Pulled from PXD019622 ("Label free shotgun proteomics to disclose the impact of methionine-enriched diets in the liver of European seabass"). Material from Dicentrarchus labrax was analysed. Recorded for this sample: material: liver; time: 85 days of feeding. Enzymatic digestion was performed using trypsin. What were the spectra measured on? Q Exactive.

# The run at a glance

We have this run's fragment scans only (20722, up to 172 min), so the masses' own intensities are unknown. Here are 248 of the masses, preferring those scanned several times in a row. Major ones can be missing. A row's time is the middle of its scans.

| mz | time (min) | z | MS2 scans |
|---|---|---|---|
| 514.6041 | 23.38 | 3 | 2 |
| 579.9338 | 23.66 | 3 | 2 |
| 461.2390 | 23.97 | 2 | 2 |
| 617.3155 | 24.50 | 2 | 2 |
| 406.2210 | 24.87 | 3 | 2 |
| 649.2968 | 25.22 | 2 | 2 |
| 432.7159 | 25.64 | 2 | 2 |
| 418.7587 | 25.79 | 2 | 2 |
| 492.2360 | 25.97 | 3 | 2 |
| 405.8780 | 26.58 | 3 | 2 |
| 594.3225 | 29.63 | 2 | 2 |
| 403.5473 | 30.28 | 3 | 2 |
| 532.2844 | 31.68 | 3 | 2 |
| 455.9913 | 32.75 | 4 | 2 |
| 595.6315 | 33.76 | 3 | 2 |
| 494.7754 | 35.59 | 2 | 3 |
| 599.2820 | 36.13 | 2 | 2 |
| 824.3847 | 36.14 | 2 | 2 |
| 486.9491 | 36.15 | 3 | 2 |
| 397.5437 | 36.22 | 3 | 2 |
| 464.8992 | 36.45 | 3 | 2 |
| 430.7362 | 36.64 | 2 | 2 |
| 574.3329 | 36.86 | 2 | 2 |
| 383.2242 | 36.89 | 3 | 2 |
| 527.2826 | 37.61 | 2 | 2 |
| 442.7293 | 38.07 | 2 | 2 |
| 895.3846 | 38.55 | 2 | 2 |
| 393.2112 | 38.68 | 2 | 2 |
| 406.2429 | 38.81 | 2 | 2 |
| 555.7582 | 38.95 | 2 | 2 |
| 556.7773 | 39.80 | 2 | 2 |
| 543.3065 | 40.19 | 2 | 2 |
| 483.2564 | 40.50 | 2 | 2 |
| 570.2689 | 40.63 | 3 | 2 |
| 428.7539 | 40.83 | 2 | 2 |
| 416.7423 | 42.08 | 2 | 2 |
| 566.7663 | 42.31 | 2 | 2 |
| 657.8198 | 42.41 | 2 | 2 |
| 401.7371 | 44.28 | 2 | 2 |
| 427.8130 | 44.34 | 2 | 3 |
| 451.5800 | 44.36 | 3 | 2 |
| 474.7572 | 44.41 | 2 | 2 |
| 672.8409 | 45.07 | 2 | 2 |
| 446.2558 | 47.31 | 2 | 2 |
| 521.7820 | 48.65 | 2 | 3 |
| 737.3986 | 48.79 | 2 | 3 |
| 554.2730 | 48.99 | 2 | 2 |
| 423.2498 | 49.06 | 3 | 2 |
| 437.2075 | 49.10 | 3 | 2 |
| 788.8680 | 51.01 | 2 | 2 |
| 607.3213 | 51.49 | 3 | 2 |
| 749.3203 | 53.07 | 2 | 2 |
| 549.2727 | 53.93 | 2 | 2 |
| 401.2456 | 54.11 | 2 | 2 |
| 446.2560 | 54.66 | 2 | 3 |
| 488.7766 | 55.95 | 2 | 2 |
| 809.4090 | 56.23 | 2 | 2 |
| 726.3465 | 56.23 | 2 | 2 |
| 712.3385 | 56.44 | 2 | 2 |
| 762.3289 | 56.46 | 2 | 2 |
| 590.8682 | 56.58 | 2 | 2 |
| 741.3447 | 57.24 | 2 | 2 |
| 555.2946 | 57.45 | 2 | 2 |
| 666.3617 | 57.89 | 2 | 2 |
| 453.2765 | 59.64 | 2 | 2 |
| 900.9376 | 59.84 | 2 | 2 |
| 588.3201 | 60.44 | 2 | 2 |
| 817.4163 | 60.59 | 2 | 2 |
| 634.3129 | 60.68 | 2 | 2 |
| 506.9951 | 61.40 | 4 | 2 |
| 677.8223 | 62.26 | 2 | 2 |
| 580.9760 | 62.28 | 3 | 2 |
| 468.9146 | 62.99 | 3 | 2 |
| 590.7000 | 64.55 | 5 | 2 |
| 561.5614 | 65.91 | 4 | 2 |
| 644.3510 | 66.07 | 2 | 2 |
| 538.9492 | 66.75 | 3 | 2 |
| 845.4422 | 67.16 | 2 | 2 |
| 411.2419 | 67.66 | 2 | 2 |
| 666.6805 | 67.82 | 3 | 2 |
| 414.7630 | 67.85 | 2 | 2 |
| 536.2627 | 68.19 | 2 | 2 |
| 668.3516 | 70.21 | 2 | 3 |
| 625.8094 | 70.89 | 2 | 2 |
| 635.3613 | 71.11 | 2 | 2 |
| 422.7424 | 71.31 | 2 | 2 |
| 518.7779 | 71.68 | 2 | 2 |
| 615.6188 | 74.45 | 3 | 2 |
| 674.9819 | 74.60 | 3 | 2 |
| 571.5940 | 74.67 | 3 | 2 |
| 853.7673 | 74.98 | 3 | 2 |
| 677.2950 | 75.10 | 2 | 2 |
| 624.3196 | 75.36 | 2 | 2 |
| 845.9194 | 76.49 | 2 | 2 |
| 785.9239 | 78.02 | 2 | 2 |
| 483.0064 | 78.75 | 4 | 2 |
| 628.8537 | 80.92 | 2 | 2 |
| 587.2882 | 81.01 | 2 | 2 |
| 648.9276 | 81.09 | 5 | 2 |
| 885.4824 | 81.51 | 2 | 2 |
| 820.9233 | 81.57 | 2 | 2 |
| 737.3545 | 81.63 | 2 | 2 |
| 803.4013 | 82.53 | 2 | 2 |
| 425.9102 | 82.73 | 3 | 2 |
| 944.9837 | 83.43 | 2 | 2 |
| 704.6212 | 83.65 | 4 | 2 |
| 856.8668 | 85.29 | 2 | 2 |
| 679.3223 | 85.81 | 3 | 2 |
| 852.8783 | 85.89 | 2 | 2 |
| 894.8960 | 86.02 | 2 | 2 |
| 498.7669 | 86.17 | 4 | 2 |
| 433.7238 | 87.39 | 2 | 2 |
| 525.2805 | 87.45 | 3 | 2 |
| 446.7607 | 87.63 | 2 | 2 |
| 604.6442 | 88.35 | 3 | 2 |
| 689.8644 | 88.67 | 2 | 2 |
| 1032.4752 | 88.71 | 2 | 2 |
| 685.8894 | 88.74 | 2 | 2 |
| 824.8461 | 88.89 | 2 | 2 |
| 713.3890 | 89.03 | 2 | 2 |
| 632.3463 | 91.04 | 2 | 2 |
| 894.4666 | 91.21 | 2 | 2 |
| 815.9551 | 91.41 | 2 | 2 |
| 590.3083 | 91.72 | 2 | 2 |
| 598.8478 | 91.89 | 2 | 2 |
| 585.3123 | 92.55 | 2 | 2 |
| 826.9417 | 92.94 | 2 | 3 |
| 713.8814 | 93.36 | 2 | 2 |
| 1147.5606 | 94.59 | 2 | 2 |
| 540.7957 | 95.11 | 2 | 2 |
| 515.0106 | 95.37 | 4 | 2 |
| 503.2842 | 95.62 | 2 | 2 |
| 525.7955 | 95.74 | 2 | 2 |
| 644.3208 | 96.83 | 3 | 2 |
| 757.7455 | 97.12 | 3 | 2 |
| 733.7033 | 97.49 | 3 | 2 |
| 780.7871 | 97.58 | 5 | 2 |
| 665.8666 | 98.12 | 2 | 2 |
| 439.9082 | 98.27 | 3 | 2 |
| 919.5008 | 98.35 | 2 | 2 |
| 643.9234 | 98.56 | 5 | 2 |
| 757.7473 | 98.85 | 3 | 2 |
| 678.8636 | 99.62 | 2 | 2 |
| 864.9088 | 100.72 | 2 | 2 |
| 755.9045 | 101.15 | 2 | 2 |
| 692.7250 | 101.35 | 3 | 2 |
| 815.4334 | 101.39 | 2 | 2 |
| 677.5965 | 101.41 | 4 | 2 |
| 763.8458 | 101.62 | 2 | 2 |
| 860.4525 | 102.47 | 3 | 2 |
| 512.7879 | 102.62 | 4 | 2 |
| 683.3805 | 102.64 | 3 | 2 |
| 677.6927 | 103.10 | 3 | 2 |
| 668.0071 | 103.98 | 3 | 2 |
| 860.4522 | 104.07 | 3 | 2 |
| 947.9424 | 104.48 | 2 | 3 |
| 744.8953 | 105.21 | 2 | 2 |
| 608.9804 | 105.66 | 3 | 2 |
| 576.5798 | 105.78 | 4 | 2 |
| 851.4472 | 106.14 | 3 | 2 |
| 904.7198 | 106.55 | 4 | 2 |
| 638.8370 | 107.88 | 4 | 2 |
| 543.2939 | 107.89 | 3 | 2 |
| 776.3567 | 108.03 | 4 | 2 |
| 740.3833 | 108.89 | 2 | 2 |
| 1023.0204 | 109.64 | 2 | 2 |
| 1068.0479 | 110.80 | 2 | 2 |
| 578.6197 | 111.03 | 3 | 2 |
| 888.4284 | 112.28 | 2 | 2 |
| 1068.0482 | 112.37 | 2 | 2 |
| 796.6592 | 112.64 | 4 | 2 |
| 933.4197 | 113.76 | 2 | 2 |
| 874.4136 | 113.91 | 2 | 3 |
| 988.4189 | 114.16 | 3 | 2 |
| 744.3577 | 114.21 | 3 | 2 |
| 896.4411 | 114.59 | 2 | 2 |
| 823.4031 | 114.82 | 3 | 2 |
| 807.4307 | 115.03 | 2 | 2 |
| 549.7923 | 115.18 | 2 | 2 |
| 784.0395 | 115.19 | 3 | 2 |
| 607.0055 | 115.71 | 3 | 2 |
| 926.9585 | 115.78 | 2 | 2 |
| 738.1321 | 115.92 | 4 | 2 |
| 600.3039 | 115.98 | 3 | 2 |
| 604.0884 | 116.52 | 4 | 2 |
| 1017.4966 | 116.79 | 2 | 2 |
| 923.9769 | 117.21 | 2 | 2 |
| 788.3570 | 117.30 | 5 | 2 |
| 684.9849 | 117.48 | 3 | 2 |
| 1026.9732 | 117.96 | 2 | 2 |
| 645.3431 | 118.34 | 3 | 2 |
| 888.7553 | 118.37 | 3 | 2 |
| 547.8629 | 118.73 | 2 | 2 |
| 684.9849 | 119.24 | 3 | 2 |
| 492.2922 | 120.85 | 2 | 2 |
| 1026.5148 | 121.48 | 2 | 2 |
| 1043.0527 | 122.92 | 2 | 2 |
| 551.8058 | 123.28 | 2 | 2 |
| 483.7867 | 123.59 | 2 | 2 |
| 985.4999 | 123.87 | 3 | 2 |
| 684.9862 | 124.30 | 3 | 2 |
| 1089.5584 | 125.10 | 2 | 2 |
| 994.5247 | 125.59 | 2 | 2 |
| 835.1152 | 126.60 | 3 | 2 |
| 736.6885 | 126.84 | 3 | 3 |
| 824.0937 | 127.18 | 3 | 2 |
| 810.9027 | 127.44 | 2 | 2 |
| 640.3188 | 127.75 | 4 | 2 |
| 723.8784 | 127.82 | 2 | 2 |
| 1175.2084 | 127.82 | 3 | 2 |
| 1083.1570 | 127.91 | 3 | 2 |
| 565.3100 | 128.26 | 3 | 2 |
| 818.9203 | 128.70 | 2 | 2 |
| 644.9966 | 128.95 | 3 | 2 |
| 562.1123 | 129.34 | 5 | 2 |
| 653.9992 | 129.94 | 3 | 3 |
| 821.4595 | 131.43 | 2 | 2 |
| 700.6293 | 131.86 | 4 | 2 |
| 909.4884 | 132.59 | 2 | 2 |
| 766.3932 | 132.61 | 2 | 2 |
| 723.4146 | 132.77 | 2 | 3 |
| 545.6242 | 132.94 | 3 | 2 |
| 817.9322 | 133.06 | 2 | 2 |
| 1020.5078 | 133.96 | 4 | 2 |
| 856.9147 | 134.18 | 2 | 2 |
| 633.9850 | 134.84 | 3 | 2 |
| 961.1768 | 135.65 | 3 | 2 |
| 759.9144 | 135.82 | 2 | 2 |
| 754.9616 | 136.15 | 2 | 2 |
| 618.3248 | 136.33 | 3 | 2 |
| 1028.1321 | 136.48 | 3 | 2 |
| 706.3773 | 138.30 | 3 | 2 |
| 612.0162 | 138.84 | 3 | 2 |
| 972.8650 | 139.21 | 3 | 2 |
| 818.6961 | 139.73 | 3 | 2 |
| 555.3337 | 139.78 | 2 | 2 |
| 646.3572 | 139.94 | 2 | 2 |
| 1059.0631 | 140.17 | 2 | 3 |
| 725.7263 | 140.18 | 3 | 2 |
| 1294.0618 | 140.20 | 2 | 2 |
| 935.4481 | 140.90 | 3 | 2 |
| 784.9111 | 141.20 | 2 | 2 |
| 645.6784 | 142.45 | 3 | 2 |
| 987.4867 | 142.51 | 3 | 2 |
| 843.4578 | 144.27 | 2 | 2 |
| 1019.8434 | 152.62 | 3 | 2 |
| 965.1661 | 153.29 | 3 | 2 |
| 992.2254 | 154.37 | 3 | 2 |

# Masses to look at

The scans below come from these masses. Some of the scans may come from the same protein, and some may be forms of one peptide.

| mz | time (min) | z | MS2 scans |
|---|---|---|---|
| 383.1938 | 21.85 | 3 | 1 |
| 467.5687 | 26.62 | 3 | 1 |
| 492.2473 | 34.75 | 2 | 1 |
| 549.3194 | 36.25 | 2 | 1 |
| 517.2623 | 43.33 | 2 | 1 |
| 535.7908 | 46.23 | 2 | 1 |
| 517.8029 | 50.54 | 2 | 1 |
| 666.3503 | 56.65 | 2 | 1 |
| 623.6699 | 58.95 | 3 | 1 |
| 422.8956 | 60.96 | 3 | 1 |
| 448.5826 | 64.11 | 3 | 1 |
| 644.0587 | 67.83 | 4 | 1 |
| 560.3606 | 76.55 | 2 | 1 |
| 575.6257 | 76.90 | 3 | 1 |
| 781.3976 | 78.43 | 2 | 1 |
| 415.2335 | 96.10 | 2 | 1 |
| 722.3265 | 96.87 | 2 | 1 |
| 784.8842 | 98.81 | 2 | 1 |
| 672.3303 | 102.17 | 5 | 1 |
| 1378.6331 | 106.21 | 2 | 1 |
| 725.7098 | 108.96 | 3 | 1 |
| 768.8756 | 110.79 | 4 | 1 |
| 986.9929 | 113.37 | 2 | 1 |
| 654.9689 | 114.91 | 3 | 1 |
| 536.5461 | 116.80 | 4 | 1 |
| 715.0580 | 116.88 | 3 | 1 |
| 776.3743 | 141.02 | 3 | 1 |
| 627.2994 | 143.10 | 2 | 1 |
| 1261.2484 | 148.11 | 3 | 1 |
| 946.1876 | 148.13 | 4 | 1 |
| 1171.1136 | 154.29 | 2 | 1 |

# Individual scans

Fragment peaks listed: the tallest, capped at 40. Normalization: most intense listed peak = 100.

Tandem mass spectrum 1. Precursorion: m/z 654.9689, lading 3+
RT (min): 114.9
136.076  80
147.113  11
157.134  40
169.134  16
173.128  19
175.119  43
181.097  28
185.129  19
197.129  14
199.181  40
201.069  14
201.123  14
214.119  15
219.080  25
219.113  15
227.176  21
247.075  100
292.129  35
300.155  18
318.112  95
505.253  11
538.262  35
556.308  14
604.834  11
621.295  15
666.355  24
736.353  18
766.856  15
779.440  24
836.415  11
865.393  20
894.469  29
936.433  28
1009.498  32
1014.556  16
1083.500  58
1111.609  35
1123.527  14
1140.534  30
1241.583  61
Ions assigned: 175.12 is y_1; 219.11 is y_3^2+; 538.26 is y_4; 666.36 is y_5; 779.44 is y_6; 894.47 is y_7; 1009.50 is y_8; 505.25 is y_8^2+; 1140.53 is y_9; 1241.58 is y_10; 621.30 is y_10^2+; 766.86 is y_12^2+; 247.08 is b_2; 318.11 is b_3; 219.08 is a_2; 157.13 is int AI-CO; 185.13 is int AI; 292.13 is int YQ; 300.16 is int DAI; 136.08 is Y immonium
Leading candidate: MDAIYQTMDDLKTFDR (very strong, 99%)
Source protein: Succinate dehydrogenase [ubiquinone] flavoprotein subunit, mitochondrial (A0A8C4GFF4)

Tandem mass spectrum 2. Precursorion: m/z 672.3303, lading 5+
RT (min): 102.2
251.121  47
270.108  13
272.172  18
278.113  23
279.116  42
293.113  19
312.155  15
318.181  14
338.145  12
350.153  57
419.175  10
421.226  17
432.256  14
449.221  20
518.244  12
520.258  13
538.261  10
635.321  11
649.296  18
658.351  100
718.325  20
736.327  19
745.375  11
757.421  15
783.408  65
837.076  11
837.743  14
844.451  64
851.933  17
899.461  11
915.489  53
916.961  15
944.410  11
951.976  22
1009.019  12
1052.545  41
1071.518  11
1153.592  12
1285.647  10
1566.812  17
Ions assigned: 432.26 is y_3; 658.35 is y_5; 757.42 is y_6; 844.45 is y_7; 915.49 is y_8; 1052.55 is y_9; 1153.59 is y_10; 783.41 is y_14^2+; 851.93 is y_15^2+; 951.98 is y_17^2+; 837.08 is y_23^3+; 279.12 is b_2; 350.15 is b_3; 449.22 is b_4; 520.26 is b_5; 649.30 is b_6; 736.33 is b_7; 718.33 is b_7-H2O; 251.12 is a_2; 421.23 is a_4; 278.11 is int GGY; 293.11 is int YE; 318.18 is int FAV; 338.15 is int AEH
Leading candidate: MFAVAESLGGYESLAEHPAIMTHASVPEKER (very strong, 99%)
Source protein: Cystathionine gamma-lyase (cth, A0A8P4GIV2)

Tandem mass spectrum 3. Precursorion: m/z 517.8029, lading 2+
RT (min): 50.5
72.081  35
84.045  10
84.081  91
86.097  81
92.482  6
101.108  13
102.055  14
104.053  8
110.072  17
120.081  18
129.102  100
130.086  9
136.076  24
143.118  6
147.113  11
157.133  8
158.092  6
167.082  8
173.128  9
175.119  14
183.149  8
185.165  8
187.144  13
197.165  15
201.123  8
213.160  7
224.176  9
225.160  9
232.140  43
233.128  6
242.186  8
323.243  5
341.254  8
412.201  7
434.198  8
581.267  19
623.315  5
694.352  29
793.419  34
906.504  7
Ions assigned: 175.12 is y_1; 232.14 is y_2; 434.20 is y_4; 581.27 is y_5; 694.35 is y_6; 793.42 is y_7; 906.50 is y_8; 242.19 is b_2; 341.25 is b_3; 158.09 is y_1-NH3; 224.18 is b_2-H2O; 225.16 is b_2-NH3; 323.24 is b_3-H2O; 101.11 is a_1; 185.17 is int LV-CO; 213.16 is int LV; 72.08 is V immonium; 84.08 is K-NH3 immonium; 86.10 is L/I immonium; 120.08 is F immonium
Leading candidate: KLVLFSDGR (very strong, 99%)
Source protein: VWFA domain-containing protein (col6a1, A0A8P4GLQ6)

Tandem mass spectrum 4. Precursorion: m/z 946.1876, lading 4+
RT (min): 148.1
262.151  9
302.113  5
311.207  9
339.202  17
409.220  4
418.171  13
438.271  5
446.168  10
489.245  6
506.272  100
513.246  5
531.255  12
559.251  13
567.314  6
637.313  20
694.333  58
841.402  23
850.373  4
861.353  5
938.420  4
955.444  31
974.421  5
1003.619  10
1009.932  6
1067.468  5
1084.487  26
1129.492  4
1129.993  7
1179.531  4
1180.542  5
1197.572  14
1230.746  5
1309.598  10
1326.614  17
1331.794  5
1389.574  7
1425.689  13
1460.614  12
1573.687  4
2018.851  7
Ions assigned: 262.15 is y_2; 409.22 is y_3; 506.27 is y_4; 637.31 is y_5; 694.33 is y_6; 841.40 is y_7; 955.44 is y_8; 1084.49 is y_9; 1197.57 is y_10; 1326.61 is y_11; 1425.69 is y_12; 446.17 is b_4; 559.25 is b_5; 974.42 is b_17^2+; 2018.85 is b_18; 1009.93 is b_18^2+; 1129.49 is b_21^2+; 489.25 is y_4-NH3; 938.42 is y_8-NH3; 1067.47 is y_9-NH3; 1180.54 is y_10-NH3; 1309.60 is y_11-NH3; 418.17 is a_4; 531.26 is a_5; 302.11 is int DW; 339.20 is int PAAV; 438.27 is int PAAVV; 567.31 is int PAAVVE; 1129.99 is b_21^2+ isotope
Leading candidate: GSDWLGDQDAIHYMTEQAPAAVVELENFGMPFSR (strong, 90%)
Source protein: Succinate dehydrogenase [ubiquinone] flavoprotein subunit, mitochondrial (A0A8C4GFF4)

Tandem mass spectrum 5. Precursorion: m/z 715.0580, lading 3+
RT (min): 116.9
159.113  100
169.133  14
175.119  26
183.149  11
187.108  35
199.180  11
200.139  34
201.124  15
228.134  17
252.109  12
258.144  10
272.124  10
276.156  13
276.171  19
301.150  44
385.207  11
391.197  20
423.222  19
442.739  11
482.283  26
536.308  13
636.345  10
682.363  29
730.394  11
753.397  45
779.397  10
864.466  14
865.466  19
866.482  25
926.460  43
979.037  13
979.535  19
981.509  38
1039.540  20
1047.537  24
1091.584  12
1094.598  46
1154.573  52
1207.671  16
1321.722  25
Ions assigned: 175.12 is y_1; 482.28 is y_4; 682.36 is y_6; 753.40 is y_7; 866.48 is y_8; 981.51 is y_9; 1094.60 is y_10; 1207.67 is y_11; 1321.72 is y_12; 865.47 is y_16^2+; 979.04 is y_18^2+; 187.11 is b_2; 301.15 is b_3; 159.11 is a_2; 200.14 is int NI-CO; 228.13 is int NI; 252.11 is int HN; 272.12 is int AAE; 385.21 is int IAAE; 979.54 is y_18^2+ isotope
Leading candidate: SVNITGLHNILDIAAEHGLR (very strong, 99%)
Source protein: L-threonine 3-dehydrogenase, mitochondrial (tdh, A0A8P4K1G0)

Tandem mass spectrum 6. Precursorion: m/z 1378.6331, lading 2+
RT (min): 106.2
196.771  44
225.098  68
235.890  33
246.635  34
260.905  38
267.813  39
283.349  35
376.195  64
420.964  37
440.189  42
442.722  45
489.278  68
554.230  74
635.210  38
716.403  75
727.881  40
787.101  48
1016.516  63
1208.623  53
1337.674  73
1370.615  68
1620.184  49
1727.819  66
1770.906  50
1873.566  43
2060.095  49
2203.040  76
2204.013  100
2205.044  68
Ions assigned: 376.20 is y_3; 489.28 is y_4; 716.40 is y_6; 1208.62 is y_10; 1337.67 is y_11; 1727.82 is y_14; 2203.04 is y_18; 225.10 is b_2; 440.19 is b_4; 554.23 is b_5
Leading candidate: HSTNNPYSQFQDEYSLEQVINSR (strong, 90%)
Source protein: Sterol carrier protein 2 (scp2a, A0A8C4NQI8)

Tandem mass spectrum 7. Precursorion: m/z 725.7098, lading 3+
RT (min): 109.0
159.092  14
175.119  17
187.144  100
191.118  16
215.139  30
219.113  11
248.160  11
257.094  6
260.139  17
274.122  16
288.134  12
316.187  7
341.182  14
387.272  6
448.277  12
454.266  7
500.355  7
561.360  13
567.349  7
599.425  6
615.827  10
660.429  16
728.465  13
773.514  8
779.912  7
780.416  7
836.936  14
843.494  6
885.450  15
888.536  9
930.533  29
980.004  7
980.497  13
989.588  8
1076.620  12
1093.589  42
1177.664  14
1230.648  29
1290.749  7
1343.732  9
Ions assigned: 175.12 is y_1; 387.27 is y_3; 500.36 is y_4; 599.43 is y_5; 728.47 is y_6; 843.49 is y_7; 930.53 is y_8; 1093.59 is y_9; 1230.65 is y_10; 615.83 is y_10^2+; 1343.73 is y_11; 779.91 is y_14^2+; 836.94 is y_15^2+; 980.50 is y_17^2+; 215.14 is b_2; 316.19 is b_3; 187.14 is a_2; 260.14 is int TW-CO; 288.13 is int TW; 159.09 is W immonium; 780.42 is y_14^2+ isotope
Leading candidate: TLTWNSGALHYSDEVILVR selected as M+1 (strong, 90%)
Source protein: VWFA domain-containing protein (col6a1, A0A8P4GLQ6)

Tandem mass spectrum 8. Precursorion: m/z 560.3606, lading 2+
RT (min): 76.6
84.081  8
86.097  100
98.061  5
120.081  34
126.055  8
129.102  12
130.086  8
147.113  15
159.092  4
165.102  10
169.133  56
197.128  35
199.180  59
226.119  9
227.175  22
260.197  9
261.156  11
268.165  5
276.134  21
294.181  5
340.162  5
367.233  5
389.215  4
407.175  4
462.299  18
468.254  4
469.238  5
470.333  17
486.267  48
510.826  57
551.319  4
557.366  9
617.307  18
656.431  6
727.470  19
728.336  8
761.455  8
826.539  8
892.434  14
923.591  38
Ions assigned: no ion series assigned
Leading candidate: unidentified

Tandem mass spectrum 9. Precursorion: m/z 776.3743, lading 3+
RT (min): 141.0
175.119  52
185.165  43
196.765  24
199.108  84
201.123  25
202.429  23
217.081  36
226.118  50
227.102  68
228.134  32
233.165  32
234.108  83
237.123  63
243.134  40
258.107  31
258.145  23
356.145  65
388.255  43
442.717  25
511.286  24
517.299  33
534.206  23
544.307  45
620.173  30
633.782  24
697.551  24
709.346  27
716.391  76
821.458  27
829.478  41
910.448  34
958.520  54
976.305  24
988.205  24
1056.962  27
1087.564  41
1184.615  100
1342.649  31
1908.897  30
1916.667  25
Ions assigned: 388.26 is y_3; 517.30 is y_4; 716.39 is y_6; 829.48 is y_7; 958.52 is y_8; 1087.56 is y_9; 1184.62 is y_10; 258.15 is y_2-NH3; 237.12 is a_2; 356.15 is int PEE
Leading candidate: TYNINAMSFTPEELAQELQK (strong, 90%)
Source protein: L-threonine 3-dehydrogenase, mitochondrial (tdh, A0A8P4K1G0)

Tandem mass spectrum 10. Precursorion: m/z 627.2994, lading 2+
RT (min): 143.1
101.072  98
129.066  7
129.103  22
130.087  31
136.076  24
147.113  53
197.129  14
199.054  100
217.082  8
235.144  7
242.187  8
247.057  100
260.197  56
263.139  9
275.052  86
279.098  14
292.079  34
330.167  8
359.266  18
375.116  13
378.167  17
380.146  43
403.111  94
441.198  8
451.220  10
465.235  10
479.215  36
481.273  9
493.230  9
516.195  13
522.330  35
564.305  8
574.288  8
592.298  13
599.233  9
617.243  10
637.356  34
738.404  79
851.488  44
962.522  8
Ions assigned: 147.11 is y_1; 260.20 is y_2; 359.27 is y_3; 522.33 is y_4; 637.36 is y_5; 738.40 is y_6; 851.49 is y_7; 275.05 is b_2; 403.11 is b_3; 516.20 is b_4; 617.24 is b_5; 129.10 is y_1-H2O; 130.09 is y_1-NH3; 242.19 is y_2-H2O; 962.52 is y_8-NH3; 481.27 is y_8-H2O^2+; 599.23 is b_5-H2O; 247.06 is a_2; 375.12 is a_3; 217.08 is int TD; 235.14 is int YV-CO; 263.14 is int YV; 279.10 is int DY; 330.17 is int LTD; 378.17 is int DYV; 380.15 is int TDY; 479.22 is int TDYV; 493.23 is int LTDY; 101.07 is Q immonium; 136.08 is Y immonium
Leading candidate: C[+39.9949]MQLTDYVIK (moderate, 75%); none of these (very weak, 25%)
Source protein: Large ribosomal subunit protein eL14 (rpl14, A0A8C4F5W3), if the peptide is right

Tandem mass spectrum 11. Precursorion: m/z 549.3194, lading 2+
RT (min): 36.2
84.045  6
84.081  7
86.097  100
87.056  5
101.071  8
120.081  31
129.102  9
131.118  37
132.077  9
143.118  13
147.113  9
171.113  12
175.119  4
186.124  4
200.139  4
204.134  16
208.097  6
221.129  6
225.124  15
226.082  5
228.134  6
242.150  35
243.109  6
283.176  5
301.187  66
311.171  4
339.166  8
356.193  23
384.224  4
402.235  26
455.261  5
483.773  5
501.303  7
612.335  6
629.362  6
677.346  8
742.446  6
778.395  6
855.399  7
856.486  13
Ions assigned: 147.11 is y_1; 204.13 is y_2; 301.19 is y_3; 402.24 is y_4; 501.30 is y_5; 629.36 is y_6; 742.45 is y_7; 856.49 is y_8; 242.15 is b_2; 356.19 is b_3; 129.10 is y_1-H2O; 186.12 is y_2-H2O; 283.18 is y_3-H2O; 384.22 is y_4-H2O; 612.34 is y_6-NH3; 483.77 is y_9-H2O^2+; 225.12 is b_2-NH3; 339.17 is b_3-NH3; 200.14 is int NL-CO; 228.13 is int NL; 243.11 is int QN; 455.26 is int NLQV; 84.05 is Q-NH3 immonium; 84.08 is K-NH3 immonium; 86.10 is L/I immonium; 87.06 is N immonium; 101.07 is Q immonium
Leading candidate: LQNLQVTPGK (very strong, 99%)
Source protein: Sterol carrier protein 2 (scp2a, A0A8C4NQI8)

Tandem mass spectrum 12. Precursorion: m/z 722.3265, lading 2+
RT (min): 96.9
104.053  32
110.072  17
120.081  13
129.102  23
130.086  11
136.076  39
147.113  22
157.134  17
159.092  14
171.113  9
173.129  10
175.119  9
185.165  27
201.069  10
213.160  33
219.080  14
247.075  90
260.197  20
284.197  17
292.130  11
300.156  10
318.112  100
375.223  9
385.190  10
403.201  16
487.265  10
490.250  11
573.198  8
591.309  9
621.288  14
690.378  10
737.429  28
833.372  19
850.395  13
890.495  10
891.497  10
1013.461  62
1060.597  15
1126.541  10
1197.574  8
Relative to scan 1, this peptide measures about 519.25 Da lighter. The peaks in common include that scan's b_2 and b_3. Shifted by that mass: scan 1's y_5 to 147.11 (y_1 here), y_6 to 260.20 (y_2 here), y_7 to 375.22 (y_3 here), y_8 to 490.25 (y_4 here), y_9 to 621.29 (y_5 here).
Ions assigned: 147.11 is y_1; 260.20 is y_2; 375.22 is y_3; 490.25 is y_4; 621.29 is y_5; 850.40 is y_7; 1013.46 is y_8; 1126.54 is y_9; 1197.57 is y_10; 247.08 is b_2; 318.11 is b_3; 129.10 is y_1-H2O; 130.09 is y_1-NH3; 833.37 is y_7-NH3; 219.08 is a_2; 292.13 is int YQ; 300.16 is int DAI; 104.05 is M immonium; 136.08 is Y immonium
Leading candidate: MDAIYQTMDDLK (very strong, 99%)
Source protein: Succinate dehydrogenase [ubiquinone] flavoprotein subunit, mitochondrial (A0A8C4GFF4)

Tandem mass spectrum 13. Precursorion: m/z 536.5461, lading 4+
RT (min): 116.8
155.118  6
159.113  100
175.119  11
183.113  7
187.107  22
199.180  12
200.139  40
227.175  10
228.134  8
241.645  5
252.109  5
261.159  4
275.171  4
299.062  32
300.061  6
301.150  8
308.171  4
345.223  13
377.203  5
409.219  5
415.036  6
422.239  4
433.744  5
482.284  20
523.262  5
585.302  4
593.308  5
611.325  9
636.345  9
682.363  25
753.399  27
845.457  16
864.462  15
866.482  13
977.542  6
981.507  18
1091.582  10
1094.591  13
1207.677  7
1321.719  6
Same neutral mass as scan 5, in a different charge state and at about the same time. Shared peaks include that scan's y_4, y_6, y_7, y_8, y_9, y_10, y_11 and y_12.
Ions assigned: 175.12 is y_1; 345.22 is y_3; 482.28 is y_4; 241.65 is y_4^2+; 611.33 is y_5; 682.36 is y_6; 753.40 is y_7; 377.20 is y_7^2+; 866.48 is y_8; 433.74 is y_8^2+; 981.51 is y_9; 1094.59 is y_10; 1207.68 is y_11; 1321.72 is y_12; 187.11 is b_2; 301.15 is b_3; 159.11 is a_2; 199.18 is int IL-CO; 200.14 is int NI-CO; 227.18 is int IL; 228.13 is int NI; 252.11 is int HN; 308.17 is int GLH; 409.22 is int TGLH
Leading candidate: SVNITGLHNILDIAAEHGLR (very strong, 99%)
Source protein: L-threonine 3-dehydrogenase, mitochondrial (tdh, A0A8P4K1G0)

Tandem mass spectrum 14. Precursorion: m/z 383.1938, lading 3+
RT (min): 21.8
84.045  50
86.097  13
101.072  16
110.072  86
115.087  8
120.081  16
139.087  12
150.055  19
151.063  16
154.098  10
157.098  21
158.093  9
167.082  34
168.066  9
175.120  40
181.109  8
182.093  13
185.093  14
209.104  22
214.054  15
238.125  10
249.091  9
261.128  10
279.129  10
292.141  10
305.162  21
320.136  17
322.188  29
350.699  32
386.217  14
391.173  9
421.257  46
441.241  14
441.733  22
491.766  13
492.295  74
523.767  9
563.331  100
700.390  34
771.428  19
Ions assigned: 175.12 is y_1; 322.19 is y_2; 421.26 is y_3; 492.30 is y_4; 563.33 is y_5; 700.39 is y_6; 350.70 is y_6^2+; 771.43 is y_7; 386.22 is y_7^2+; 523.77 is y_9^2+; 249.09 is b_2; 158.09 is y_1-NH3; 305.16 is y_2-NH3; 441.73 is y_8-NH3^2+; 491.77 is y_9-CH4SO^2+; 185.09 is b_2-CH4SO; 320.14 is b_6-NH3^2+; 181.11 is int AH-CO; 209.10 is int AH; 84.05 is Q-NH3 immonium; 101.07 is Q immonium; 110.07 is H immonium; 120.08 is F immonium
Leading candidate: TM[+15.9949]QAHAAVFR (very strong, 99%)
Source protein: Succinate dehydrogenase [ubiquinone] flavoprotein subunit, mitochondrial (A0A8C4GFF4)

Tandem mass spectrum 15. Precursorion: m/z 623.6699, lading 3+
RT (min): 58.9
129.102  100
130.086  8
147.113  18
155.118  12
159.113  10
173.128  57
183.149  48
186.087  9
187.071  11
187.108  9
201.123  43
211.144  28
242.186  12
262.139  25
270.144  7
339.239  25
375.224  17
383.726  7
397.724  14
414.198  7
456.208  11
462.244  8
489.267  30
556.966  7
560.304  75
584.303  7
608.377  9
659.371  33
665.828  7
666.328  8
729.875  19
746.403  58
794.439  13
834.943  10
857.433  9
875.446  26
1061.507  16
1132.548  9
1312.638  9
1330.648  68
Ions assigned: 147.11 is y_1; 262.14 is y_2; 375.22 is y_3; 489.27 is y_4; 560.30 is y_5; 659.37 is y_6; 746.40 is y_7; 875.45 is y_8; 1061.51 is y_10; 1132.55 is y_11; 1330.65 is y_13; 665.83 is y_13^2+; 729.88 is y_14^2+; 834.94 is y_16^2+; 556.97 is y_16^3+; 201.12 is b_2; 129.10 is y_1-H2O; 130.09 is y_1-NH3; 857.43 is y_8-H2O; 1312.64 is y_13-H2O; 173.13 is a_2; 159.11 is int SV-CO; 183.15 is int PL-CO; 186.09 is int AN; 187.07 is int GE; 187.11 is int SV; 211.14 is int PL; 242.19 is int LK; 270.14 is int PTA; 339.24 is int PLK; 414.20 is int ANLD; 456.21 is int PTAGE; 608.38 is int PLKPTA; 666.33 is y_13^2+ isotope
Leading candidate: LSPLKPTAGEESVANLDK (very strong, 99%)
Source protein: Succinate dehydrogenase [ubiquinone] flavoprotein subunit, mitochondrial (A0A8C4GFF4)

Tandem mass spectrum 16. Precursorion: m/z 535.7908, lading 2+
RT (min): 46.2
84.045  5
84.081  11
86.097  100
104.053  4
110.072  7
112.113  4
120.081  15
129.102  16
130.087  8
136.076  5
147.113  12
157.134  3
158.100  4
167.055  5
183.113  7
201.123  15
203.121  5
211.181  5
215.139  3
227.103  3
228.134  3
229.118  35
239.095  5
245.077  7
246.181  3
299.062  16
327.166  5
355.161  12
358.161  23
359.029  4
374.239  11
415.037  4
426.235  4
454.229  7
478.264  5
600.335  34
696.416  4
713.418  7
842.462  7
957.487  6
Ions assigned: 147.11 is y_1; 246.18 is y_2; 374.24 is y_4; 600.34 is y_6; 713.42 is y_7; 842.46 is y_8; 957.49 is y_9; 229.12 is b_2; 358.16 is b_3; 129.10 is y_1-H2O; 130.09 is y_1-NH3; 201.12 is a_2; 227.10 is int PE; 228.13 is int GAV; 245.08 is int DE; 355.16 is int PEGA; 454.23 is int PEGAV; 84.05 is E-H2O immonium; 84.08 is K-NH3 immonium; 86.10 is L/I immonium
Leading candidate: IDELPEGAVK (very strong, 99%)
Source protein: PWWP domain-containing protein (LOC127357408, A0A8P4KNT8)

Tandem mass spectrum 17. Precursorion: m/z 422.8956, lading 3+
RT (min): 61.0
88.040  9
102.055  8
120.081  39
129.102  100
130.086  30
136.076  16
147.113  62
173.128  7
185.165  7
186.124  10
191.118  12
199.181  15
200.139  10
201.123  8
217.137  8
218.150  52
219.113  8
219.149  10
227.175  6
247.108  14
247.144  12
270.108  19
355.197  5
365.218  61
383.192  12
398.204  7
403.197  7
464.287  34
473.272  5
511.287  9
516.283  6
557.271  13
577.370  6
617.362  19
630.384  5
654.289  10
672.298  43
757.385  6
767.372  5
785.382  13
Ions assigned: 147.11 is y_1; 218.15 is y_2; 365.22 is y_3; 464.29 is y_4; 577.37 is y_5; 129.10 is y_1-H2O; 130.09 is y_1-NH3; 200.14 is y_2-H2O; 201.12 is y_2-NH3; 403.20 is b_3-H2O; 557.27 is b_5-H2O; 672.30 is b_6-H2O; 785.38 is b_7-H2O; 102.06 is a_1; 191.12 is int FA-CO; 219.11 is int FA; 219.15 is int VF-CO; 247.14 is int VF; 270.11 is int PGD; 383.19 is int PGDL; 398.20 is int KPGD; 88.04 is D immonium; 120.08 is F immonium; 136.08 is Y immonium
Leading candidate: EYKPGDLVFAK (very strong, 99%)
Source protein: PWWP domain-containing protein (LOC127357408, A0A8P4KNT8)

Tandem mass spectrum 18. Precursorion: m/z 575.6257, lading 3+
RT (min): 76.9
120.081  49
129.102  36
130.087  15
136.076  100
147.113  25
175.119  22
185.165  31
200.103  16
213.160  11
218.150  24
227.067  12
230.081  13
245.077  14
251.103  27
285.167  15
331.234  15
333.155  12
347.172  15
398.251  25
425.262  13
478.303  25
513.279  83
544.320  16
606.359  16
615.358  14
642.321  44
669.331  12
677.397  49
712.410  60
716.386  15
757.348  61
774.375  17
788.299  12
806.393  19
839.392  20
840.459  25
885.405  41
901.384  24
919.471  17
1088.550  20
Ions assigned: 147.11 is y_1; 218.15 is y_2; 331.23 is y_3; 478.30 is y_4; 606.36 is y_5; 677.40 is y_6; 840.46 is y_7; 285.17 is b_3; 398.25 is b_4; 513.28 is b_5; 642.32 is b_6; 757.35 is b_7; 885.41 is b_8; 129.10 is y_1-H2O; 130.09 is y_1-NH3; 200.10 is int AQ; 227.07 is int DE-H2O; 245.08 is int DE; 347.17 is int AQF; 120.08 is F immonium; 136.08 is Y immonium
Leading candidate: RAGLDEDQYAQFLAK (very strong, 99%)
Source protein: Ketoreductase domain-containing protein (zgc:101858, A0A8C4EWN6)
Further peaks fit a co-eluting peptide: NAFAC[+57.0215]FDEEGSGVIHEDHLR, 4+, precursor 576.51. Ions: 175.12 is y_1; 333.16 is b_3; 425.26 is y_3; 669.33 is y_5; 806.39 is y_6; 919.47 is y_7

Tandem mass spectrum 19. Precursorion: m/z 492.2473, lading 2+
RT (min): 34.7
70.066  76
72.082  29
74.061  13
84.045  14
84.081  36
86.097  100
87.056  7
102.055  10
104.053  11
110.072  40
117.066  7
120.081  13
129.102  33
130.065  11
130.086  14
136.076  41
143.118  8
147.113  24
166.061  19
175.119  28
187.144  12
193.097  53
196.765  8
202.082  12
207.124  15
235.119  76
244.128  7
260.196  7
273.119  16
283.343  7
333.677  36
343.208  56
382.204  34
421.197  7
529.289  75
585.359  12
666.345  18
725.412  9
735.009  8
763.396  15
Ions assigned: 175.12 is y_1; 343.21 is y_3; 529.29 is y_4; 666.35 is y_5; 333.68 is y_5^2+; 763.40 is y_6; 382.20 is y_6^2+; 193.10 is a_2; 207.12 is int PH-CO; 235.12 is int PH; 421.20 is int PHW; 70.07 is P immonium; 110.07 is H immonium; 136.08 is Y immonium
Leading candidate: GYPHWPAR (strong, 85%); none of these (very weak, 15%)
Source protein: PWWP domain-containing protein (LOC127357408, A0A8P4KNT8)

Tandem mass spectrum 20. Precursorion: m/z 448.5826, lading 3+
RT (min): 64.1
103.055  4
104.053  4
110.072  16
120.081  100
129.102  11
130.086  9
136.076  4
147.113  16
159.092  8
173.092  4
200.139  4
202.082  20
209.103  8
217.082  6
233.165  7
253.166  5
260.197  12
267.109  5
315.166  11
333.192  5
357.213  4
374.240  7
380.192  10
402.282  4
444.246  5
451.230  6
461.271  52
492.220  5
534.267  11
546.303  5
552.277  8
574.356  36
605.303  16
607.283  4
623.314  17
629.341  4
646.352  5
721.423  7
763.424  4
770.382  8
Ions assigned: 147.11 is y_1; 260.20 is y_2; 374.24 is y_3; 461.27 is y_4; 574.36 is y_5; 721.42 is y_6; 380.19 is b_3; 451.23 is b_4; 552.28 is b_5; 623.31 is b_6; 770.38 is b_7; 129.10 is y_1-H2O; 130.09 is y_1-NH3; 357.21 is y_3-NH3; 444.25 is y_4-NH3; 534.27 is b_5-H2O; 605.30 is b_6-H2O; 173.09 is int AT; 202.08 is int SN; 209.10 is int HA; 267.11 is int EH; 315.17 is int LSN; 110.07 is H immonium; 120.08 is F immonium
Leading candidate: LEHATAFLSNLK (very strong, 99%)
Source protein: Cystathionine gamma-lyase (cth, A0A8P4GIV2)

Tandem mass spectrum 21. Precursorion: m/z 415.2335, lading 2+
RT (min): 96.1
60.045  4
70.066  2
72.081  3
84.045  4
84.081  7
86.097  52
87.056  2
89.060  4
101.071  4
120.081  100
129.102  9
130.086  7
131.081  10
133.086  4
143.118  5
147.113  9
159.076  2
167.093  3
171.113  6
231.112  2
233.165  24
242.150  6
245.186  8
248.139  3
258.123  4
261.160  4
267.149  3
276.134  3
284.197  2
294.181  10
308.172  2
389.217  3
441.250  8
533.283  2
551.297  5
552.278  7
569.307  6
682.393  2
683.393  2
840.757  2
Ions assigned: no ion series assigned
Leading candidate: none found

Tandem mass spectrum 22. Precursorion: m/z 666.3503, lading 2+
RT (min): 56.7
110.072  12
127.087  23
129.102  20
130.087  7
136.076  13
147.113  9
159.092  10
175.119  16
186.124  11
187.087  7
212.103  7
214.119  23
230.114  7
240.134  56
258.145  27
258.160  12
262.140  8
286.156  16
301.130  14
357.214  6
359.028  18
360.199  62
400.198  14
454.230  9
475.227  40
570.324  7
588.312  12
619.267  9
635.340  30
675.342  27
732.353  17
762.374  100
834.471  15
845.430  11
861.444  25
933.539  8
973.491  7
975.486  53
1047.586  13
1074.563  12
Ions assigned: 175.12 is y_1; 360.20 is y_3; 475.23 is y_4; 588.31 is y_5; 675.34 is y_6; 762.37 is y_7; 861.44 is y_8; 975.49 is y_9; 1074.56 is y_10; 258.15 is b_3; 357.21 is b_4; 570.32 is b_6; 240.13 is b_3-H2O; 454.23 is b_5-NH3; 186.12 is int VN-CO; 214.12 is int VN
Leading candidate: GSIVNVSSIN[+0.9840]GQR (very strong, 99%)
Source protein: Ketoreductase domain-containing protein (zgc:101858, A0A8C4EWN6)

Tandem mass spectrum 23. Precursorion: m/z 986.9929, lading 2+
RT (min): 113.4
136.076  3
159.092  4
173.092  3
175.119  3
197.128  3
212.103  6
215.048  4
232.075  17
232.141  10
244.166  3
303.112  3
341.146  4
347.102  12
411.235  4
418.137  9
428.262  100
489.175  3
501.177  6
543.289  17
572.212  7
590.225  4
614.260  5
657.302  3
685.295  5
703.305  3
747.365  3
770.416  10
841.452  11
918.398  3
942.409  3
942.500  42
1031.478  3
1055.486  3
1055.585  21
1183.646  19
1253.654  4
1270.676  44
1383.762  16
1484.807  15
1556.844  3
Ions assigned: 175.12 is y_1; 232.14 is y_2; 428.26 is y_4; 543.29 is y_5; 770.42 is y_7; 841.45 is y_8; 942.50 is y_9; 1055.59 is y_10; 1183.65 is y_11; 1270.68 is y_12; 1383.76 is y_13; 1484.81 is y_14; 232.08 is b_2; 303.11 is b_3; 418.14 is b_4; 489.18 is b_5; 590.23 is b_6; 703.31 is b_7; 918.40 is b_9; 1031.48 is b_10; 411.24 is y_4-NH3; 1253.65 is y_12-NH3; 572.21 is b_6-H2O; 685.30 is b_7-H2O; 173.09 is int AT; 197.13 is int PV; 347.10 is int C[+57.0215]AD
Leading candidate: AC[+57.0215]ADATLSQITANIDPVGR (very strong, 99%)
Source protein: Guanine nucleotide binding protein (G protein), beta polypeptide 1b (gnb1b, A0A8C4D7T8)

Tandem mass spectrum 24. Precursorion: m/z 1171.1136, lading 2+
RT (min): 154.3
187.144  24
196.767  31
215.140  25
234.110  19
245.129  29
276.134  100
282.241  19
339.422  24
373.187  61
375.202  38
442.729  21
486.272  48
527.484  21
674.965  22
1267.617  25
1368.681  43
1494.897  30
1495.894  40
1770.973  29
Ions assigned: 1267.62 is y_11; 1368.68 is y_12; 276.13 is b_2; 375.20 is b_3; 373.19 is int PFQ; 486.27 is int PFQL
Leading candidate: FQVPFQLLTSLMDIDTLMTK (weak, 60%); none of these (weak, 40%)
Source protein: Tryptophan 2,3-dioxygenase (TDO2, A0A8C4NWU7), if the peptide is right

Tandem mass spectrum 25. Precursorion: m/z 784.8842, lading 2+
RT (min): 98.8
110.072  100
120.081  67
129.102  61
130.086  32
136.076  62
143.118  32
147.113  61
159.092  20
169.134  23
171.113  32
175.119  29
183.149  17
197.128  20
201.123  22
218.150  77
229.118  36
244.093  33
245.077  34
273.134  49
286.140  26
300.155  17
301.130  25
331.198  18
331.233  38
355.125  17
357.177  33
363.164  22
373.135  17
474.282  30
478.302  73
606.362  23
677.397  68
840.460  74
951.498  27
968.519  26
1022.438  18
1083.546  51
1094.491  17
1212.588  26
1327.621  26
Compared with scan 18, the neutral mass is about 156.10 Da lighter. The peaks in common include that scan's y_1, y_2, y_3, y_4, y_5, y_6 and y_7. Moved by the same mass: that scan's b_5 to 357.18 (b_4 here).
Ions assigned: 147.11 is y_1; 218.15 is y_2; 331.23 is y_3; 478.30 is y_4; 606.36 is y_5; 677.40 is y_6; 840.46 is y_7; 968.52 is y_8; 1083.55 is y_9; 1212.59 is y_10; 1327.62 is y_11; 357.18 is b_4; 129.10 is y_1-H2O; 130.09 is y_1-NH3; 201.12 is y_2-NH3; 951.50 is y_8-NH3; 143.12 is int GL-CO; 171.11 is int GL; 229.12 is int LD; 244.09 is int DQ; 245.08 is int DE; 286.14 is int GLD; 355.13 is int EDQ-H2O; 363.16 is int QYA; 373.14 is int EDQ; 120.08 is F immonium; 136.08 is Y immonium
Leading candidate: AGLDEDQYAQFLAK (very strong, 99%)
Source protein: Ketoreductase domain-containing protein (zgc:101858, A0A8C4EWN6)

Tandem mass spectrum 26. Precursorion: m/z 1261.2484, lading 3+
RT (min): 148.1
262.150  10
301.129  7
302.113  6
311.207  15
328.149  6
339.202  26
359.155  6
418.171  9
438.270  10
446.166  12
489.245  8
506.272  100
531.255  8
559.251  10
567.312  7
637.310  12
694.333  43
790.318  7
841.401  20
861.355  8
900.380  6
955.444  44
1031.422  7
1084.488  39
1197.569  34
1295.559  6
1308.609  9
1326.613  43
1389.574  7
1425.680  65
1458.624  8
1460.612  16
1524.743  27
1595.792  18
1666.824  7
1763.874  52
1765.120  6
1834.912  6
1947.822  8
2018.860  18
Same neutral mass as scan 4, in a different charge state and at about the same time. The peaks in common include scan 4's y_5, y_6, y_7, y_8, y_9, y_10, y_11 and y_12.
Ions assigned: 262.15 is y_2; 506.27 is y_4; 637.31 is y_5; 694.33 is y_6; 841.40 is y_7; 955.44 is y_8; 1084.49 is y_9; 1197.57 is y_10; 1326.61 is y_11; 1425.68 is y_12; 1524.74 is y_13; 1595.79 is y_14; 1666.82 is y_15; 1763.87 is y_16; 1834.91 is y_17; 446.17 is b_4; 559.25 is b_5; 1295.56 is b_12; 1458.62 is b_13; 1947.82 is b_17; 2018.86 is b_18; 489.25 is y_4-NH3; 1308.61 is y_11-H2O; 418.17 is a_4; 531.26 is a_5; 301.13 is int HY; 302.11 is int DW; 339.20 is int PAAV; 359.16 is int TEQ; 438.27 is int PAAVV; 567.31 is int PAAVVE
Leading candidate: GSDWLGDQDAIHYMTEQAPAAVVELENFGMPFSR (very strong, 99%)
Source protein: Succinate dehydrogenase [ubiquinone] flavoprotein subunit, mitochondrial (A0A8C4GFF4)

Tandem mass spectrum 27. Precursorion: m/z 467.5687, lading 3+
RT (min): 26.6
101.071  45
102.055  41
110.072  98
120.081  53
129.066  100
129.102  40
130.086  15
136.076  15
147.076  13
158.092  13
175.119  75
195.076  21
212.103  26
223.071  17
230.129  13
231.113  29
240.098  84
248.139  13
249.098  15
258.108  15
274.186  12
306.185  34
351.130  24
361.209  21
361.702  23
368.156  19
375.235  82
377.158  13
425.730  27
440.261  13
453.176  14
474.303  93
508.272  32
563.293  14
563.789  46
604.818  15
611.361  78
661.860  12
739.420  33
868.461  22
Ions assigned: 175.12 is y_1; 274.19 is y_2; 375.24 is y_3; 474.30 is y_4; 611.36 is y_5; 306.19 is y_5^2+; 739.42 is y_6; 868.46 is y_7; 508.27 is y_8^2+; 258.11 is b_2; 158.09 is y_1-NH3; 361.21 is y_6-H2O^2+; 361.70 is y_6-NH3^2+; 425.73 is y_7-H2O^2+; 563.29 is y_9-H2O^2+; 563.79 is y_9-NH3^2+; 240.10 is b_2-H2O; 368.16 is b_3-H2O; 102.06 is a_1; 101.07 is Q immonium; 110.07 is H immonium; 120.08 is F immonium
Leading candidate: EQQFEQHVTVR (very strong, 99%)
Source protein: Vesicle-fusing ATPase (A0A8C4I641)

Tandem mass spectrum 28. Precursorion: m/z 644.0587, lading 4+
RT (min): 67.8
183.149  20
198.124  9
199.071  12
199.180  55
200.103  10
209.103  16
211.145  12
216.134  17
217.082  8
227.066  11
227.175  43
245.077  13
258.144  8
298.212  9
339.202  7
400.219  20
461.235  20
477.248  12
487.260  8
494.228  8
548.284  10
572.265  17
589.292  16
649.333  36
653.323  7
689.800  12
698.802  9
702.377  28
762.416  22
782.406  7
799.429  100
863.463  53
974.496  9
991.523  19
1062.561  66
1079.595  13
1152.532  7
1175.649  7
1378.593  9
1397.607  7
Ions assigned: 461.24 is y_4; 589.29 is y_5; 702.38 is y_6; 799.43 is y_7; 400.22 is y_7^2+; 245.08 is b_2; 698.80 is b_11^2+; 258.14 is y_2-H2O; 572.27 is y_5-NH3; 782.41 is y_7-NH3; 227.07 is b_2-H2O; 494.23 is b_8-H2O^2+; 1378.59 is b_11-H2O; 689.80 is b_11-H2O^2+; 217.08 is a_2; 339.20 is int PLQ; 653.32 is int PLQGQE
Leading candidate: EDFKDRVDEFDYSKPLQGQEK (strong, 90%)
Source protein: Succinate dehydrogenase [ubiquinone] flavoprotein subunit, mitochondrial (A0A8C4GFF4)

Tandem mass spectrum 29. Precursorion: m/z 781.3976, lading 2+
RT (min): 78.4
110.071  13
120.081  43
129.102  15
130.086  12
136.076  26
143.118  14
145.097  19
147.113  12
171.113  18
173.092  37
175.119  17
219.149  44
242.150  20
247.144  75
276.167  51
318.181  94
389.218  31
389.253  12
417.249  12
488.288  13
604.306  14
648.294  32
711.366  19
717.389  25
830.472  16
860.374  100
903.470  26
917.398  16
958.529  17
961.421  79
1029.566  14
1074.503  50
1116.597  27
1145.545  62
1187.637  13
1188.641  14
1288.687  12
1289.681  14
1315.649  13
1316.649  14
Ions assigned: 175.12 is y_1; 276.17 is y_2; 648.29 is y_5; 860.37 is y_7; 961.42 is y_8; 1074.50 is y_9; 1145.55 is y_10; 1315.65 is y_12; 247.14 is b_2; 318.18 is b_3; 417.25 is b_4; 488.29 is b_5; 219.15 is a_2; 389.25 is a_4; 143.12 is int AV-CO; 171.11 is int AV; 242.15 is int AVA; 389.22 is int FAVA; 120.08 is F immonium; 1316.65 is y_12 isotope
Leading candidate: VFAVAITPDQEDTR (very strong, 99%)
Source protein: VWFA domain-containing protein (col6a1, A0A8P4GLQ6)

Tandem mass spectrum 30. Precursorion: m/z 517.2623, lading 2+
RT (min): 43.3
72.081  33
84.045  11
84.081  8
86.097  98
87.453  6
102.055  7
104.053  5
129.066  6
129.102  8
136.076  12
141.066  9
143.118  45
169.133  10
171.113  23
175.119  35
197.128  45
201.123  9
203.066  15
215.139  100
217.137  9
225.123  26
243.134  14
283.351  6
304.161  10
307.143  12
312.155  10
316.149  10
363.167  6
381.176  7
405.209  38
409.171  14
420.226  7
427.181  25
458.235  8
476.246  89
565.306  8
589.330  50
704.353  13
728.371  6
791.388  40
Ions assigned: 175.12 is y_1; 304.16 is y_2; 405.21 is y_3; 476.25 is y_4; 589.33 is y_5; 704.35 is y_6; 791.39 is y_7; 243.13 is b_2; 458.24 is y_4-H2O; 225.12 is b_2-H2O; 312.16 is b_3-H2O; 427.18 is b_4-H2O; 102.06 is a_1; 215.14 is a_2; 201.12 is int LS; 203.07 is int SD; 316.15 is int LSD; 84.05 is E-H2O immonium; 86.10 is L/I immonium
Leading candidate: ELSDLATER (very strong, 99%)
Source protein: VWFA domain-containing protein (col6a1, A0A8P4GLQ6)

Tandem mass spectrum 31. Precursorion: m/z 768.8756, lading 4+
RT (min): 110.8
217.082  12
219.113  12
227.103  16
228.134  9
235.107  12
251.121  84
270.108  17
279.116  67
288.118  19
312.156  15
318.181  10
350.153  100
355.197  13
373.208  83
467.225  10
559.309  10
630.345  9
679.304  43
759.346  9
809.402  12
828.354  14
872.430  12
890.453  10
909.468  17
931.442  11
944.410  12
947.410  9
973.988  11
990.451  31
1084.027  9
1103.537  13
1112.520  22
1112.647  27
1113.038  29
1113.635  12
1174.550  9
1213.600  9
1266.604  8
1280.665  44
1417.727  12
Compared with scan 2, this peptide measures about 285.14 Da lighter. The peaks in common include that scan's b_2 and b_3. Shifted by that mass, divided by the ion's charge: scan 2's y_5 to 373.21 (y_3 here), y_7 to 559.31 (y_5 here), y_8 to 630.35 (y_6 here), y_17^2+ to 809.40 (y_15^2+ here).
Ions assigned: 373.21 is y_3; 559.31 is y_5; 630.35 is y_6; 1280.67 is y_12; 1417.73 is y_13; 809.40 is y_15^2+; 909.47 is y_17^2+; 973.99 is y_18^2+; 1084.03 is y_20^2+; 279.12 is b_2; 350.15 is b_3; 355.20 is y_3-H2O; 1103.54 is y_21-H2O^2+; 251.12 is a_2; 217.08 is int ES; 219.11 is int FA; 227.10 is int PE; 228.13 is int LGG; 270.11 is int AES-H2O; 288.12 is int AES; 318.18 is int FAV
Leading candidate: MFAVAESLGGYESLAEHPAIMTHASVPEK (strong, 90%)
Source protein: Cystathionine gamma-lyase (cth, A0A8P4GIV2)

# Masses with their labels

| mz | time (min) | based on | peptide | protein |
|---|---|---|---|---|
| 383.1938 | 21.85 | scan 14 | TM[+15.9949]QAHAAVFR | Succinate dehydrogenase [ubiquinone] flavoprotein subunit, mitochondrial (A0A8C4GFF4) |
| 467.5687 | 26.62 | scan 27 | EQQFEQHVTVR | Vesicle-fusing ATPase (A0A8C4I641) |
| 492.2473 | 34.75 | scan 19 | GYPHWPAR | PWWP domain-containing protein (A0A8P4KNT8) |
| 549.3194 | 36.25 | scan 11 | LQNLQVTPGK | scp2a |
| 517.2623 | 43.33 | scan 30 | ELSDLATER | col6a1 |
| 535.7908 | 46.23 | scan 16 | IDELPEGAVK | PWWP domain-containing protein (A0A8P4KNT8) |
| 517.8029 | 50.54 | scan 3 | KLVLFSDGR | col6a1 |
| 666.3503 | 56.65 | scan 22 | GSIVNVSSIN[+0.9840]GQR | Ketoreductase domain-containing protein (A0A8C4EWN6) |
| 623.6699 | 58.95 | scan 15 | LSPLKPTAGEESVANLDK | Succinate dehydrogenase [ubiquinone] flavoprotein subunit, mitochondrial (A0A8C4GFF4) |
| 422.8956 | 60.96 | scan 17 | EYKPGDLVFAK | PWWP domain-containing protein (A0A8P4KNT8) |
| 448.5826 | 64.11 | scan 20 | LEHATAFLSNLK | cth |
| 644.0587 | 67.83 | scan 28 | EDFKDRVDEFDYSKPLQGQEK | Succinate dehydrogenase [ubiquinone] flavoprotein subunit, mitochondrial (A0A8C4GFF4) |
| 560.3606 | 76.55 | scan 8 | unassigned | - |
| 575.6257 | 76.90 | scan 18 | RAGLDEDQYAQFLAK | Ketoreductase domain-containing protein (A0A8C4EWN6) |
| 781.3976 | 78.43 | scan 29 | VFAVAITPDQEDTR | col6a1 |
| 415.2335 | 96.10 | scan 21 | unassigned | - |
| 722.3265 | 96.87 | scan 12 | MDAIYQTMDDLK | Succinate dehydrogenase [ubiquinone] flavoprotein subunit, mitochondrial (A0A8C4GFF4) |
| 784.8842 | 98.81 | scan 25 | AGLDEDQYAQFLAK | Ketoreductase domain-containing protein (A0A8C4EWN6) |
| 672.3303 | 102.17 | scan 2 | MFAVAESLGGYESLAEHPAIMTHASVPEKER | cth |
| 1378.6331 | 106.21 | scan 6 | HSTNNPYSQFQDEYSLEQVINSR | scp2a |
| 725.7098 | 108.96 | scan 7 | TLTWNSGALHYSDEVILVR selected as M+1 | col6a1 |
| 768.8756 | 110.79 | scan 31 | MFAVAESLGGYESLAEHPAIMTHASVPEK | cth |
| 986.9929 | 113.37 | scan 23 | AC[+57.0215]ADATLSQITANIDPVGR | gnb1b |
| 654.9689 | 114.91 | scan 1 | MDAIYQTMDDLKTFDR | Succinate dehydrogenase [ubiquinone] flavoprotein subunit, mitochondrial (A0A8C4GFF4) |
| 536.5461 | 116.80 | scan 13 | SVNITGLHNILDIAAEHGLR | tdh |
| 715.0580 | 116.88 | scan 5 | SVNITGLHNILDIAAEHGLR | tdh |
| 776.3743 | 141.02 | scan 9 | TYNINAMSFTPEELAQELQK | tdh |
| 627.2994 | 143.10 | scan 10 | C[+39.9949]MQLTDYVIK (uncertain) | rpl14, if the peptide is right |
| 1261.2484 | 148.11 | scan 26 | GSDWLGDQDAIHYMTEQAPAAVVELENFGMPFSR | Succinate dehydrogenase [ubiquinone] flavoprotein subunit, mitochondrial (A0A8C4GFF4) |
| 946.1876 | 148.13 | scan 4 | GSDWLGDQDAIHYMTEQAPAAVVELENFGMPFSR | Succinate dehydrogenase [ubiquinone] flavoprotein subunit, mitochondrial (A0A8C4GFF4) |
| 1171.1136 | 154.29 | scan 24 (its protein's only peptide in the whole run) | FQVPFQLLTSLMDIDTLMTK (uncertain) | TDO2, if the peptide is right (rests on one peptide) |

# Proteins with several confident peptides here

- Scans 1, 4, 12, 14, 15, 26 and 28: 6 peptides of Succinate dehydrogenase [ubiquinone] flavoprotein subunit, mitochondrial (A0A8C4GFF4). These scans cover residues 202-235, 554-571, 591-600, 612-627 and 668-688 of its 737 residues.
- Scans 2, 20 and 31: 3 peptides of Cystathionine gamma-lyase (cth, A0A8P4GIV2). These scans cover residues 329-371 of its 409 residues.
- Scans 3, 7, 29 and 30: 4 peptides of VWFA domain-containing protein (col6a1, A0A8P4GLQ6). These scans cover residues 79-106, 182-195 and 920-928 of its 1009 residues.
- Scans 5, 9 and 13: 2 peptides of L-threonine 3-dehydrogenase, mitochondrial (tdh, A0A8P4K1G0). These scans cover residues 146-165 and 291-310 of its 377 residues.
- Scans 6 and 11: 2 peptides of Sterol carrier protein 2 (scp2a, A0A8C4NQI8). These scans cover residues 176-198 and 510-519 of its 522 residues.
- Scans 16, 17 and 19: 3 peptides of PWWP domain-containing protein (LOC127357408, A0A8P4KNT8). These scans cover residues 22-32 and 35-52 of its 236 residues.
- Scans 18, 22 and 25: 3 peptides of Ketoreductase domain-containing protein (zgc:101858, A0A8C4EWN6). These scans cover residues 143-155 and 203-217 of its 265 residues.